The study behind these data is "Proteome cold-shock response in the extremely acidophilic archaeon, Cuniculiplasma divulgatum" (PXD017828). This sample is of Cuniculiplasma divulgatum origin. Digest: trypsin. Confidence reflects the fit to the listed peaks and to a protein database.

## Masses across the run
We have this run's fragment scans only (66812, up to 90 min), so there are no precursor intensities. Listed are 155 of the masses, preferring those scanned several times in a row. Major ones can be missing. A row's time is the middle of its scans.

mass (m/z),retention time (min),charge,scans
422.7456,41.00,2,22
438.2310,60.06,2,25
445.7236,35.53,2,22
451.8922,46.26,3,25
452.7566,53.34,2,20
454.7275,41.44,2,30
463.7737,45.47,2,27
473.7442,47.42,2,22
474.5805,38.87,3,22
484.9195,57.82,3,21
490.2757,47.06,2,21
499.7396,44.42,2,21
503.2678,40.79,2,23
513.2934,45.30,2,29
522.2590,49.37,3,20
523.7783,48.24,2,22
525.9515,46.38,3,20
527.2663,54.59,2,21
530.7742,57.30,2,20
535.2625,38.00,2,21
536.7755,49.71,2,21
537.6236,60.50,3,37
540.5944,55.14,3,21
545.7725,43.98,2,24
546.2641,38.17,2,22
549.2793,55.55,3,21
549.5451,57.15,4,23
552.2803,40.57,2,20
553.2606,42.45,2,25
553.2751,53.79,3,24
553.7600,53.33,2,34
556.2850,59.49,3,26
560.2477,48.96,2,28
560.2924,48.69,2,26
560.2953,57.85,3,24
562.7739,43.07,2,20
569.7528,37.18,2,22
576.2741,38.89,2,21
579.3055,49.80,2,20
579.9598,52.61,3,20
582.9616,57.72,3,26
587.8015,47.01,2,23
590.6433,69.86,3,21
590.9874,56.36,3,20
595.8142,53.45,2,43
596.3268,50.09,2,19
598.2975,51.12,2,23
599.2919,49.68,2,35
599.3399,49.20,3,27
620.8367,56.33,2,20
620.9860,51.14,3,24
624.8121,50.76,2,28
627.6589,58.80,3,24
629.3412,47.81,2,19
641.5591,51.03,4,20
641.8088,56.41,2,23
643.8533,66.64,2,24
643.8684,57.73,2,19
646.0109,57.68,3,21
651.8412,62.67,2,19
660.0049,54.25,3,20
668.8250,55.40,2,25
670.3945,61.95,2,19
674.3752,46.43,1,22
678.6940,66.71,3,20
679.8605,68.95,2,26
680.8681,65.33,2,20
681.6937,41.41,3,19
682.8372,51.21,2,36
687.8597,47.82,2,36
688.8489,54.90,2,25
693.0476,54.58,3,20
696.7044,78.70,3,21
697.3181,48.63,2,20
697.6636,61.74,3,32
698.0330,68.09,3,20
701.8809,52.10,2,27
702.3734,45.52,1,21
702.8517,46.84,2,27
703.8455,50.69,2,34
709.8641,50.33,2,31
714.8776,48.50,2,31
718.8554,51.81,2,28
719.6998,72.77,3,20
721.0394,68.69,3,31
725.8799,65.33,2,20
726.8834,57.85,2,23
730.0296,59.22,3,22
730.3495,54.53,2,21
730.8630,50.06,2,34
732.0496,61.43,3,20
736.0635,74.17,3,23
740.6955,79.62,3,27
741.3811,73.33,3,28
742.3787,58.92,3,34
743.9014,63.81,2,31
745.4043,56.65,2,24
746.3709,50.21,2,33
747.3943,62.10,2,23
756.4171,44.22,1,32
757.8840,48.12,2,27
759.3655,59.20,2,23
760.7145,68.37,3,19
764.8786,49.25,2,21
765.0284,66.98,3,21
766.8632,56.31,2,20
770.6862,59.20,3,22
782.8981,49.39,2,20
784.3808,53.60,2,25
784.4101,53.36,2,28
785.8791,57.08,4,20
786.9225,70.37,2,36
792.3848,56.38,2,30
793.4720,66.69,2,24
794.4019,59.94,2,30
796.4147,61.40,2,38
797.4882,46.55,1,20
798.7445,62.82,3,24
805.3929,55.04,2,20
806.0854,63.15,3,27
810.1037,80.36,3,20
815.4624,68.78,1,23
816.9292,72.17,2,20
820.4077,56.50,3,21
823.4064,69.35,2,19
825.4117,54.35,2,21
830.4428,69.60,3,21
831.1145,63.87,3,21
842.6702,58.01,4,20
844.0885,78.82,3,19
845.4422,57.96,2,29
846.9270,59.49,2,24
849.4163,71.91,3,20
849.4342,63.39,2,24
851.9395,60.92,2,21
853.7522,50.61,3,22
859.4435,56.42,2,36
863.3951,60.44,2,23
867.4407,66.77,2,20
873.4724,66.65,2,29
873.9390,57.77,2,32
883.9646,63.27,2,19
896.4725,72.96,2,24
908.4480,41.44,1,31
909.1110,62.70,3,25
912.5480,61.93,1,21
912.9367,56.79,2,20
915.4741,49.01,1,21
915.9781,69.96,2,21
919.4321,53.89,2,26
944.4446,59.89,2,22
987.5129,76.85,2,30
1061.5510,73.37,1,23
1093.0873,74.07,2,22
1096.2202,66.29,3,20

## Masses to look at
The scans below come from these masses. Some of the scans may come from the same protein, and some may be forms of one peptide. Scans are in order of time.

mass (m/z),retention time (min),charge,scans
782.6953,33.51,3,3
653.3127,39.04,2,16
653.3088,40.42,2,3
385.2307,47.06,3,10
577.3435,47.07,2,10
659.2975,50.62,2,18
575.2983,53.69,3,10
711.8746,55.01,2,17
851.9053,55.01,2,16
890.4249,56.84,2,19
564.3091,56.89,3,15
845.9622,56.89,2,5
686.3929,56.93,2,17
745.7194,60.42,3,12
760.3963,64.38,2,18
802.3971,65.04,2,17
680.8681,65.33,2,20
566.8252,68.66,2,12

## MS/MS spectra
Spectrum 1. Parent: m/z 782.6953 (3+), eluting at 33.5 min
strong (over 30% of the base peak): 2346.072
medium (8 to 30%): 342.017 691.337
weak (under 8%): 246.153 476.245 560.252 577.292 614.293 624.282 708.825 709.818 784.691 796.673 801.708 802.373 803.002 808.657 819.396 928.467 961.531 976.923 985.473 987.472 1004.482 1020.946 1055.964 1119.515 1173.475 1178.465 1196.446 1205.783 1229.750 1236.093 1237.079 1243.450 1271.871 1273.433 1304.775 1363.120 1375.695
Assignment: VGTASQQNAAGNQN[Deamidated]GQQNTTEAR, probability 90%
Protein: Zinc finger protein (CPM_1148, A0A1N5UXQ0)
Peak assignments:
246.153,y2
476.245,y4
560.252,y10^2
577.292,y5
624.282,y11^2
691.337,y6
709.818,y13^2
802.373,y7-NH3
819.396,y7
985.473,b11
1004.482,y9
1119.515,y10
2346.072,p

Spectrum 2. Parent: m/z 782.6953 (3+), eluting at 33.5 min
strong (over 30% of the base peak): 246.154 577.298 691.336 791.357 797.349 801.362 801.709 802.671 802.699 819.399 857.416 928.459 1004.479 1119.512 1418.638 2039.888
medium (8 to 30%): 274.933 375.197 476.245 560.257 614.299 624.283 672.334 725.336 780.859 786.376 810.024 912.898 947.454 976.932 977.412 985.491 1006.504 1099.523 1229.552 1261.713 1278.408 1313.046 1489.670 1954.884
The same precursor as scan 1 and at about the same time. Shared peaks include that scan's y4, y5, y6, y7, y9, y10, y10^2 and y11^2.
Assignment: VGTASQQNAAGNQN[Deamidated]GQQNTTEAR, probability 99%
Protein: Zinc finger protein (CPM_1148, A0A1N5UXQ0)
Peak assignments:
246.154,y2
375.197,y3
476.245,y4
560.257,y10^2
577.298,y5
624.283,y11^2
672.334,b7
691.336,y6
780.859,y15^2
786.376,b8
819.399,y7
857.416,b9
928.459,b10
947.454,y8
1004.479,y9
1099.523,b12
1119.512,y10
1229.552,y11-H2O
1418.638,y13
1489.670,y14
1954.884,b20-NH3

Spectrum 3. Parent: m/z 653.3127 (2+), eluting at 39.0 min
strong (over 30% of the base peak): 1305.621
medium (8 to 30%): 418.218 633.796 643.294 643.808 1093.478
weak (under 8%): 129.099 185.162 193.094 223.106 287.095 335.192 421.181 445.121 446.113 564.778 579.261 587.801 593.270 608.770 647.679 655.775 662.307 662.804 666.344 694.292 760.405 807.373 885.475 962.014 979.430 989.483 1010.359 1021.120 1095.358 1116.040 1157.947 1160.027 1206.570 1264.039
Assignment: VLNGDIDEDTSK, probability 99%
Protein: Zinc finger protein (CPM_1148, A0A1N5UXQ0)
Peak assignments:
185.162,a2
335.192,y3
579.261,y5
694.292,y6
807.373,y7
979.430,y9
1093.478,y10
1206.570,y11
1305.621,p

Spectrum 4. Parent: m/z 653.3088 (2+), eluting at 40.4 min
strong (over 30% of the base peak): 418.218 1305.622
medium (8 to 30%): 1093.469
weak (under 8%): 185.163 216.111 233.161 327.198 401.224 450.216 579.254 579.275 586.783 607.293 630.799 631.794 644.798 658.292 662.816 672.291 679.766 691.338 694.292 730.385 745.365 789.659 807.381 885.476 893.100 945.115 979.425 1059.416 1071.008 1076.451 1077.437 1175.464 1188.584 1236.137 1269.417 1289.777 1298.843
Same precursor as scan 3. Recurring here: that scan's y5, y6, y7, y9 and y10.
Assignment: VLNGDIDEDTSK, probability 99%
Protein: Zinc finger protein (CPM_1148, A0A1N5UXQ0)
Peak assignments:
185.163,a2
327.198,b3
450.216,y4
579.254,y5
644.798,p-NH3^2
694.292,y6
807.381,y7
979.425,y9
1076.451,y10-NH3
1093.469,y10
1305.622,p

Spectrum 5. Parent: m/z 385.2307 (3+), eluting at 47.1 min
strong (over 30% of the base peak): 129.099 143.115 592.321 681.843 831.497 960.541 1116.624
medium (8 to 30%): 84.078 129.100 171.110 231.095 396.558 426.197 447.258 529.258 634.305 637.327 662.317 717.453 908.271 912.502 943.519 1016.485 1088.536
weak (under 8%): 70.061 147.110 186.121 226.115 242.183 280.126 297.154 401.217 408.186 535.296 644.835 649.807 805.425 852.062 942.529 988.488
Assignment: LKPITDEIPK, probability 60%; or something else, probability 40%
Protein: Sugar phosphate nucleotydyl transferase (CSP5_0318, A0A1N5SQ77), if the peptide is right
Peak assignments:
242.183,b2
447.258,b8-NH3^2
912.502,y8

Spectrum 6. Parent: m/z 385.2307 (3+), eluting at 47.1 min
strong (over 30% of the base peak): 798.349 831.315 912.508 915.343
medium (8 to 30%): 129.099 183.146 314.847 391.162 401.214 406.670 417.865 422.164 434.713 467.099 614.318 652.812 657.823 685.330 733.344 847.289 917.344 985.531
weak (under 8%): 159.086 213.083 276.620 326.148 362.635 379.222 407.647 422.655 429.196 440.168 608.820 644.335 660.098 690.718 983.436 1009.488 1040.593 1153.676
Assignment: LKPITDEIPK, probability 60%; or something else, probability 40%
Protein: Sugar phosphate nucleotydyl transferase (CSP5_0318, A0A1N5SQ77), if the peptide is right
Peak assignments:
379.222,p-H2O^3
685.330,y6-NH3
912.508,y8
1040.593,y9
1153.676,p

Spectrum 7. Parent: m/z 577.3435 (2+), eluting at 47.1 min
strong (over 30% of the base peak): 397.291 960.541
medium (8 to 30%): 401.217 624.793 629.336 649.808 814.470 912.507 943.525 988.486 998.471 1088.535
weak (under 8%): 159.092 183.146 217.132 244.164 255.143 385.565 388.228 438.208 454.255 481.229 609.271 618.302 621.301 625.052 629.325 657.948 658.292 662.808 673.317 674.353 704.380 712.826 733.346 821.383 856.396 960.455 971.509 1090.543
Assignment: LKPITDEIPK, probability 60%; or something else, probability 40%
Protein: Sugar phosphate nucleotydyl transferase (CSP5_0318, A0A1N5SQ77), if the peptide is right
Peak assignments:
244.164,y2
912.507,y8

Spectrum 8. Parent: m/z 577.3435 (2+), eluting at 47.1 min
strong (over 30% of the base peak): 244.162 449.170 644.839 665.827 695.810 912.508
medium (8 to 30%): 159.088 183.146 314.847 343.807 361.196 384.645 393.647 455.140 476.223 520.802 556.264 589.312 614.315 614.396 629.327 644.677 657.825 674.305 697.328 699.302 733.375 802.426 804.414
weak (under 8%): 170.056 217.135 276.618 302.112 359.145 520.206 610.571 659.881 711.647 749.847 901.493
Assignment: LKPITDEIPK, probability 90%
Protein: Sugar phosphate nucleotydyl transferase (CSP5_0318, A0A1N5SQ77)
Peak assignments:
244.162,y2
520.802,y9^2
556.264,int(PITDE)
912.508,y8

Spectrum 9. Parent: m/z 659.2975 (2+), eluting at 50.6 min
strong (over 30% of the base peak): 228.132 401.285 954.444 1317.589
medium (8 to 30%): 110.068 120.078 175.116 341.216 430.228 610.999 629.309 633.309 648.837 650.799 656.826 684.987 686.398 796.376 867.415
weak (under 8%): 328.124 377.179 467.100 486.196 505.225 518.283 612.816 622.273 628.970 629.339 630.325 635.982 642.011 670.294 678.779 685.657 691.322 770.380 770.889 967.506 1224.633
Assignment: ESFSAYDLEEK, probability 99%
Protein: DNA polymerase sliding clamp (pcn, A0A1N5T2P0)
Peak assignments:
518.283,y4
633.309,y5
796.376,y6
867.415,y7
954.444,y8
1317.589,p

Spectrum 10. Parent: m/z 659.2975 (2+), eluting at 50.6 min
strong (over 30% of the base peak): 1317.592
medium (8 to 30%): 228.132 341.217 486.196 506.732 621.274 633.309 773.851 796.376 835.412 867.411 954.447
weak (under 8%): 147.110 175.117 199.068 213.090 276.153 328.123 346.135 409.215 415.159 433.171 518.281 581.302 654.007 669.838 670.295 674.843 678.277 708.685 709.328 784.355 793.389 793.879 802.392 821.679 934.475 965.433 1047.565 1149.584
The same precursor as scan 9 and at about the same time. The peaks in common include scan 9's y4, y5, y6, y7 and y8.
Assignment: ESFSAYDLEEK, probability 99%
Protein: DNA polymerase sliding clamp (pcn, A0A1N5T2P0)
Peak assignments:
199.068,b2-H2O
276.153,y2
346.135,b3-H2O
433.171,b4-H2O
518.281,y4
633.309,y5
796.376,y6
867.411,y7
954.447,y8
1317.592,p

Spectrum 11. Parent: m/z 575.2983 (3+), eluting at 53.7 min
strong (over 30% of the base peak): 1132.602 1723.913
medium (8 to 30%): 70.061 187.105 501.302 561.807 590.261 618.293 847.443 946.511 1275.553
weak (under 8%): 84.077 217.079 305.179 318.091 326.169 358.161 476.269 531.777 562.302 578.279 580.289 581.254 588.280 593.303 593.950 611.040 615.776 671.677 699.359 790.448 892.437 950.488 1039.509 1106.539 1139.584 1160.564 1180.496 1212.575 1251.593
Assignment: no peptide assigned

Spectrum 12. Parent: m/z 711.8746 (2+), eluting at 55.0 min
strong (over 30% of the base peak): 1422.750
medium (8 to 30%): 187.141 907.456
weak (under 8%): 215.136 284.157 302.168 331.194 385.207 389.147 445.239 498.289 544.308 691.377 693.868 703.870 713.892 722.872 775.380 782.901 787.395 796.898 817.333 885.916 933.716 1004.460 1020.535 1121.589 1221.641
Assignment: TISTLDTFVNSPK, probability 99%
Protein: DNA polymerase sliding clamp (pcn, A0A1N5T2P0)
Peak assignments:
187.141,a2
215.136,b2
284.157,b3-H2O
302.168,b3
331.194,y3
385.207,b4-H2O
445.239,y4
498.289,b5-H2O
544.308,y5
691.377,y6
907.456,y8
1020.535,y9
1121.589,y10
1422.750,p

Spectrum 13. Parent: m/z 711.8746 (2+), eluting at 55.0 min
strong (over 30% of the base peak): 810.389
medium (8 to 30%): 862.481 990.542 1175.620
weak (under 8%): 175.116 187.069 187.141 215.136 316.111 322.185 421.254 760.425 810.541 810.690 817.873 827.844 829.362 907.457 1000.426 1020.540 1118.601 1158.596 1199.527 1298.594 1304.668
Same precursor as scan 12 and at about the same time. Shared peaks include scan 12's b2, y8 and y9.
Assignment: TISTLDTFVNSPK, probability 90%
Protein: DNA polymerase sliding clamp (pcn, A0A1N5T2P0)
Peak assignments:
187.141,a2
215.136,b2
907.457,y8
1020.540,y9
1304.668,y12-NH3

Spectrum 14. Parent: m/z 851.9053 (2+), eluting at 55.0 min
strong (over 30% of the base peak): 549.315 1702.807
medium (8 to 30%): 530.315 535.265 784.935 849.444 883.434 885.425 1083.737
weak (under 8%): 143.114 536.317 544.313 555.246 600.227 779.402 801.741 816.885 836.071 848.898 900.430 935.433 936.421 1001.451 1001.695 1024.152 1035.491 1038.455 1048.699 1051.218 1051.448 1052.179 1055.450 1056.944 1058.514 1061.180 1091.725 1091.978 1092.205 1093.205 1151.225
Assignment: EYYVIVDGSDGQVMK, probability 60%; or something else, probability 40%
Protein: Zinc finger protein (CPM_1148, A0A1N5UXQ0), if the peptide is right
Peak assignments:
555.246,b4
936.421,y9
1035.491,y10
1702.807,p

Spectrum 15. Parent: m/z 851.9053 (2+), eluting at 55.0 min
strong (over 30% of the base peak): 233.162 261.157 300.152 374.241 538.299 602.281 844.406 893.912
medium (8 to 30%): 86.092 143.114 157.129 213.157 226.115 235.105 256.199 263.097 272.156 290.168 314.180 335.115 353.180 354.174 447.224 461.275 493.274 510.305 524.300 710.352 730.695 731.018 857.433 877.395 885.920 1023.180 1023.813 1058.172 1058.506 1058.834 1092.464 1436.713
Assignment: EYYVIVDGSDGQVMK, probability 60%; or something else, probability 40%
Protein: Zinc finger protein (CPM_1148, A0A1N5UXQ0), if the peptide is right
Peak assignments: no assignments

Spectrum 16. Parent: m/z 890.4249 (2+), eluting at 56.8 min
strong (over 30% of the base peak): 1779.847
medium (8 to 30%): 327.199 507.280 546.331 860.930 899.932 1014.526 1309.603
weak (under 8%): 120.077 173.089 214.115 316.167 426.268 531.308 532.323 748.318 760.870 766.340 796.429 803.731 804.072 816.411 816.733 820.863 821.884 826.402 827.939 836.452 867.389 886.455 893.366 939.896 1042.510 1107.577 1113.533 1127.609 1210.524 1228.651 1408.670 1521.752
Assignment: DDYSATITPEDGNLLR, probability 90%
Protein: Sugar phosphate nucleotydyl transferase (CSP5_0318, A0A1N5SQ77)
Peak assignments:
748.318,b7-H2O
766.340,b7
816.411,y7
867.389,b8
1014.526,y9
1127.609,y10
1228.651,y11
1779.847,p

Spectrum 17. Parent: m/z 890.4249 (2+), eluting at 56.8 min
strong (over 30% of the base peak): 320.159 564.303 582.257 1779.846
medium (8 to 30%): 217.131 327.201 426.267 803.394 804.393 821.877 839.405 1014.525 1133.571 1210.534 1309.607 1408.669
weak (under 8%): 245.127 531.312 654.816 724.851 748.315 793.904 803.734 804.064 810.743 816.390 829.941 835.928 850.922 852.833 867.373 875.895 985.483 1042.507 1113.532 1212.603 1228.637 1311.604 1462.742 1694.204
Same precursor as scan 16 and at about the same time. Recurring here: scan 16's b8, y9 and y11.
Assignment: DDYSATITPEDGNLLR, probability 90%
Protein: Sugar phosphate nucleotydyl transferase (CSP5_0318, A0A1N5SQ77)
Peak assignments:
564.303,y10^2
748.315,b7-H2O
867.373,b8
1014.525,y9
1228.637,y11
1779.846,p

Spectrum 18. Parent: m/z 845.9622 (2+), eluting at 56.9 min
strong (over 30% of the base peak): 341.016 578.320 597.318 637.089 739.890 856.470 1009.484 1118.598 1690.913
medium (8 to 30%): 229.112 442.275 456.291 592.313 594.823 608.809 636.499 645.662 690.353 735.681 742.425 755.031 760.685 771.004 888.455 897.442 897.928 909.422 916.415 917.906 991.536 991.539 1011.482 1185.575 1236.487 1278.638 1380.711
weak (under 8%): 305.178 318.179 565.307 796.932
Assignment: VLVEIKPNYTIMDR, probability 60%; or something else, probability 40%
Protein: Sugar phosphate nucleotydyl transferase (CSP5_0318, A0A1N5SQ77), if the peptide is right
Peak assignments:
690.353,y11^2
739.890,y12^2
1009.484,y8
1690.913,p

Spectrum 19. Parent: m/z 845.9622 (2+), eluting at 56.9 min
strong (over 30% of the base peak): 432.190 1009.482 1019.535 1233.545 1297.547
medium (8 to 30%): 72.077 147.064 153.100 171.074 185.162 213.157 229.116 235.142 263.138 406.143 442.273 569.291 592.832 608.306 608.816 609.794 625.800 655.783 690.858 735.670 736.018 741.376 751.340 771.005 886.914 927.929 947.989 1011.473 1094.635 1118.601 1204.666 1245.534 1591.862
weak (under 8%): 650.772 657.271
Assignment: VLVEIKPNYTIMDR, probability 90%
Protein: Sugar phosphate nucleotydyl transferase (CSP5_0318, A0A1N5SQ77)
Peak assignments:
185.162,a2
213.157,b2
569.291,y9^2
1009.482,y8
1591.862,y13

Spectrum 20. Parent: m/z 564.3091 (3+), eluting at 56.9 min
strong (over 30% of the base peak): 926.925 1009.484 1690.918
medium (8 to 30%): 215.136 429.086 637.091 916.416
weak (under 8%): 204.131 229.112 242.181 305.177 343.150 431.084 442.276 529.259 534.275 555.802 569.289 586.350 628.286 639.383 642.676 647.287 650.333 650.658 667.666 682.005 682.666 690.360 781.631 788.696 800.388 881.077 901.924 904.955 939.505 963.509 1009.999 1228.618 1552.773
Assignment: VLVEIKPNYTIMDR, probability 90%
Protein: Sugar phosphate nucleotydyl transferase (CSP5_0318, A0A1N5SQ77)
Peak assignments:
534.275,y4
569.289,y9^2
690.360,y11^2
1009.484,y8
1690.918,p

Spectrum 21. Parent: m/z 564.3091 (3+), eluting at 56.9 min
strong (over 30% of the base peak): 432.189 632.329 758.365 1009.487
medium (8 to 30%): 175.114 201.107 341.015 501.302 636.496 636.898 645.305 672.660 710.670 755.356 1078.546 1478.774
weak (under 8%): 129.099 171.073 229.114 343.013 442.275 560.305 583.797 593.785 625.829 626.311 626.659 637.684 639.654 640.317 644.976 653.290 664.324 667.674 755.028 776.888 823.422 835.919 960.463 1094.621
Assignment: VLVEIKPNYTIMDR, probability 60%; or something else, probability 40%
Protein: Sugar phosphate nucleotydyl transferase (CSP5_0318, A0A1N5SQ77), if the peptide is right
Peak assignments:
625.829,y10^2
1009.487,y8
1478.774,y12

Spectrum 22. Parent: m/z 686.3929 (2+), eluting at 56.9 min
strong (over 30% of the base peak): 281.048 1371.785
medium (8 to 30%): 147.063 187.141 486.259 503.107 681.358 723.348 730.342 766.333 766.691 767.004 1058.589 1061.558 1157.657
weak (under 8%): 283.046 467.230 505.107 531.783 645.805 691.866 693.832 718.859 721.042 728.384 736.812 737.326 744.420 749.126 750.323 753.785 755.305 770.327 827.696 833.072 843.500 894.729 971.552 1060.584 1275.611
Assignment: TLVSQVQENIIK, probability 90%
Protein: Zinc finger protein (CPM_1148, A0A1N5UXQ0)
Peak assignments:
187.141,a2
744.420,y6
843.500,y7
971.552,y8
1058.589,y9
1157.657,y10
1371.785,p

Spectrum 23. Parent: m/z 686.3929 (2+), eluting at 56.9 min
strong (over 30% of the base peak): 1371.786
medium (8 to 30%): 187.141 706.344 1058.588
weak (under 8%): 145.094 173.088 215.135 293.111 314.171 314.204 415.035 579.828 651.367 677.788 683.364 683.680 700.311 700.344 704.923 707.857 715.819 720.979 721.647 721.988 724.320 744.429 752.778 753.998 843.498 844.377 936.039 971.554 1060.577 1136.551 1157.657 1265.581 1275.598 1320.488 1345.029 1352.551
Same precursor as scan 22 and at about the same time. Shared peaks include scan 22's y6, y7, y8, y9 and y10.
Assignment: TLVSQVQENIIK, probability 90%
Protein: Zinc finger protein (CPM_1148, A0A1N5UXQ0)
Peak assignments:
314.204,b3
744.429,y6
843.498,y7
971.554,y8
1058.588,y9
1157.657,y10
1371.786,p

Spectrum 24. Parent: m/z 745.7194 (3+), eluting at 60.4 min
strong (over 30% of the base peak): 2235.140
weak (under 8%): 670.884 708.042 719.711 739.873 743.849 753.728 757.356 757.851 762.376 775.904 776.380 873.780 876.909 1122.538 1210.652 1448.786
Assignment: HTMLNLSVEDTNQLHEIIK, probability 60%; or something else, probability 40%
Protein: Zinc finger protein (CPM_1148, A0A1N5UXQ0), if the peptide is right
Peak assignments:
1122.538,b10-H2O
1210.652,y10
2235.140,p

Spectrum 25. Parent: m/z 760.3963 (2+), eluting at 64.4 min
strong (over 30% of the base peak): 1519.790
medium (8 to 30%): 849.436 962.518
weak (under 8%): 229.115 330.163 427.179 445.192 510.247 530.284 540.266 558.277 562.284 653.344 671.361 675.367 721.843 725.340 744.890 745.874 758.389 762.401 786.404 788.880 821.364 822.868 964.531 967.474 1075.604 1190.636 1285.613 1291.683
Assignment: EVTDILSSITNEAK, probability 99%
Protein: DNA polymerase sliding clamp (pcn, A0A1N5T2P0)
Peak assignments:
229.115,b2
330.163,b3
427.179,b4-H2O
445.192,b4
530.284,a5
540.266,b5-H2O
558.277,b5
562.284,y5
653.344,b6-H2O
671.361,b6
675.367,y6
758.389,b7
762.401,y7
849.436,y8
962.518,y9
1075.604,y10
1190.636,y11
1285.613,b12-NH3
1291.683,y12
1519.790,p

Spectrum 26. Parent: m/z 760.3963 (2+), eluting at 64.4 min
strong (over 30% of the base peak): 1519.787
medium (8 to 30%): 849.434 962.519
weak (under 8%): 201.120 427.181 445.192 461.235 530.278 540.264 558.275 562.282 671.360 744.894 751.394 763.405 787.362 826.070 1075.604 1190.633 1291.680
The same precursor as scan 25 and at about the same time. The peaks in common include scan 25's b5, b6, y5, y8, y9, y10, y11 and y12.
Assignment: EVTDILSSITNEAK, probability 99%
Protein: DNA polymerase sliding clamp (pcn, A0A1N5T2P0)
Peak assignments:
201.120,a2
427.181,b4-H2O
445.192,b4
461.235,y4
540.264,b5-H2O
558.275,b5
562.282,y5
671.360,b6
751.394,p-H2O^2
849.434,y8
962.519,y9
1075.604,y10
1190.633,y11
1291.680,y12
1519.787,p

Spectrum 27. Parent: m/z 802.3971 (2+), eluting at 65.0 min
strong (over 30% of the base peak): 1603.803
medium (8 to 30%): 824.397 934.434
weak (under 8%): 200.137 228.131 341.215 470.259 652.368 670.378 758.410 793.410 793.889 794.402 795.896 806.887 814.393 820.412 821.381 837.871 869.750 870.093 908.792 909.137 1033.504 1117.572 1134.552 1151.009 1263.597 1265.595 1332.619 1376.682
Assignment: NLLETVGDEDVMLR, probability 90%
Protein: Sugar phosphate nucleotydyl transferase (CSP5_0318, A0A1N5SQ77)
Peak assignments:
200.137,a2
228.131,b2
341.215,b3
470.259,b4
652.368,b6-H2O
670.378,b6
793.410,p-H2O^2
793.889,p-NH3^2
934.434,y8
1033.504,y9
1134.552,y10
1263.597,y11
1376.682,y12
1603.803,p

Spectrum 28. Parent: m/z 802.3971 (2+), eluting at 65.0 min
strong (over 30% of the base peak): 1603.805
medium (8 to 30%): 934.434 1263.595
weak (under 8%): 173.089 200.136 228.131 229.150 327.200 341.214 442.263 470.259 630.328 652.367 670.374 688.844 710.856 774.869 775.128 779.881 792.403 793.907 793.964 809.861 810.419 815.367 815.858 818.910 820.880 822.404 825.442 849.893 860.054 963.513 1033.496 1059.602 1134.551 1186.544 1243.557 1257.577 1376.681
Same precursor as scan 27 and at about the same time. Shared peaks include that scan's b3, b4, b6, y8, y9, y10, y11 and y12.
Assignment: NLLETVGDEDVMLR, probability 90%
Protein: Sugar phosphate nucleotydyl transferase (CSP5_0318, A0A1N5SQ77)
Peak assignments:
200.136,a2
228.131,b2
341.214,b3
442.263,a4
470.259,b4
652.367,b6-H2O
670.374,b6
688.844,y12^2
934.434,y8
1033.496,y9
1134.551,y10
1263.595,y11
1376.681,y12
1603.805,p

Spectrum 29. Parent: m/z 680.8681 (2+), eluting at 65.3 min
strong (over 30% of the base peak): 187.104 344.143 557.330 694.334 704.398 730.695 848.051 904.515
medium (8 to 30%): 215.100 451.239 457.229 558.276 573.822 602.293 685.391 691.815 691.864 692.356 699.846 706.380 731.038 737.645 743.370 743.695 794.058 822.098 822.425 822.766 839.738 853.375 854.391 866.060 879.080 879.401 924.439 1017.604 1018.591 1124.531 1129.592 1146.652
Assignment: DVEITVFPEIAK, probability 99%
Protein: Sugar phosphate nucleotydyl transferase (CSP5_0318, A0A1N5SQ77)
Peak assignments:
187.104,a2
215.100,b2
344.143,b3
457.229,b4
557.330,y5
558.276,b5
573.822,y10^2
704.398,y6
904.515,y8
1017.604,y9
1146.652,y10

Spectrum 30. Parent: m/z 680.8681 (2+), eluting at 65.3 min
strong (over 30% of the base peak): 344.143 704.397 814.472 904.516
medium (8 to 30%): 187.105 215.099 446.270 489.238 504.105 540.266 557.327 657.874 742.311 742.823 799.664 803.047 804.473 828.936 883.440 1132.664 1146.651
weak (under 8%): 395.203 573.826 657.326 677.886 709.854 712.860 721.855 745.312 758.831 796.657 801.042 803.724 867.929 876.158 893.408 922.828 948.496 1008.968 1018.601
Same precursor as scan 29 and at about the same time. Recurring here: scan 29's b2, b3, y5, y6, y8, y10 and y10^2.
Assignment: DVEITVFPEIAK, probability 90%
Protein: Sugar phosphate nucleotydyl transferase (CSP5_0318, A0A1N5SQ77)
Peak assignments:
187.105,a2
215.099,b2
344.143,b3
540.266,b5-H2O
557.327,y5
573.826,y10^2
704.397,y6
883.440,b8-H2O
904.516,y8
1146.651,y10

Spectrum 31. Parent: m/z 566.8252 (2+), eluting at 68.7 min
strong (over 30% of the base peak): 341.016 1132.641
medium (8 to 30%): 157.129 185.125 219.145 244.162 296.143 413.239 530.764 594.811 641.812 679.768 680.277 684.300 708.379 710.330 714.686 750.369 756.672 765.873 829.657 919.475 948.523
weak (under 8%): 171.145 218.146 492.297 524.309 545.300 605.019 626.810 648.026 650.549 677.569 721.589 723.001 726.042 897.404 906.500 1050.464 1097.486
Assignment: IAMVDLFVPK, probability 60%; or something else, probability 40%
Protein: DNA polymerase sliding clamp (pcn, A0A1N5T2P0), if the peptide is right
Peak assignments:
185.125,b2
244.162,y2
948.523,y8
1132.641,p

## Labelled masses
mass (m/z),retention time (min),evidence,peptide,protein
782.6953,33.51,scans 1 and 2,VGTASQQNAAGNQN[Deamidated]GQQNTTEAR,Zinc finger protein (A0A1N5UXQ0)
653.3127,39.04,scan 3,VLNGDIDEDTSK,Zinc finger protein (A0A1N5UXQ0)
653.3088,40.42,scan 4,VLNGDIDEDTSK,Zinc finger protein (A0A1N5UXQ0)
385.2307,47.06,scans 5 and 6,LKPITDEIPK (uncertain),"Sugar phosphate nucleotydyl transferase (A0A1N5SQ77), if the peptide is right"
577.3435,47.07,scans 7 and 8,LKPITDEIPK,Sugar phosphate nucleotydyl transferase (A0A1N5SQ77)
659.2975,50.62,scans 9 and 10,ESFSAYDLEEK,pcn
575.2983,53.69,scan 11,unassigned,-
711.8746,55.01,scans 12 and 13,TISTLDTFVNSPK,pcn
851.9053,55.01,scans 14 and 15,EYYVIVDGSDGQVMK (uncertain),"Zinc finger protein (A0A1N5UXQ0), if the peptide is right"
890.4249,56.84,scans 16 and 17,DDYSATITPEDGNLLR,Sugar phosphate nucleotydyl transferase (A0A1N5SQ77)
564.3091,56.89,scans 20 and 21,VLVEIKPNYTIMDR,Sugar phosphate nucleotydyl transferase (A0A1N5SQ77)
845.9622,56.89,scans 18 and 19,VLVEIKPNYTIMDR,Sugar phosphate nucleotydyl transferase (A0A1N5SQ77)
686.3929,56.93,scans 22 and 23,TLVSQVQENIIK,Zinc finger protein (A0A1N5UXQ0)
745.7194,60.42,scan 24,HTMLNLSVEDTNQLHEIIK (uncertain),"Zinc finger protein (A0A1N5UXQ0), if the peptide is right"
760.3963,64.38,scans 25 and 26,EVTDILSSITNEAK,pcn
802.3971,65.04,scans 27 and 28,NLLETVGDEDVMLR,Sugar phosphate nucleotydyl transferase (A0A1N5SQ77)
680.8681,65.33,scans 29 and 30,DVEITVFPEIAK,Sugar phosphate nucleotydyl transferase (A0A1N5SQ77)
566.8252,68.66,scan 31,IAMVDLFVPK (uncertain),"pcn, if the peptide is right"

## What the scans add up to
- Scans 1, 2, 3, 4, 22 and 23: 3 peptides of Zinc finger protein (CPM_1148, A0A1N5UXQ0). These scans cover residues 24-46, 259-270 and 275-286 of its 343 residues. Scans 14, 15 and 24 may belong here too.
- Scans 8, 16, 17, 19, 20, 27, 28, 29 and 30: 5 peptides of Sugar phosphate nucleotydyl transferase (CSP5_0318, A0A1N5SQ77). These scans cover residues 14-37, 91-104, 185-196 and 254-269 of its 312 residues. Scans 5, 6, 7, 18 and 21 may belong here too.
- Scans 9, 10, 12, 13, 25 and 26: 3 peptides of DNA polymerase sliding clamp (pcn, A0A1N5T2P0). These scans cover residues 12-25, 53-63 and 105-117 of its 242 residues. Scan 31 may belong here too.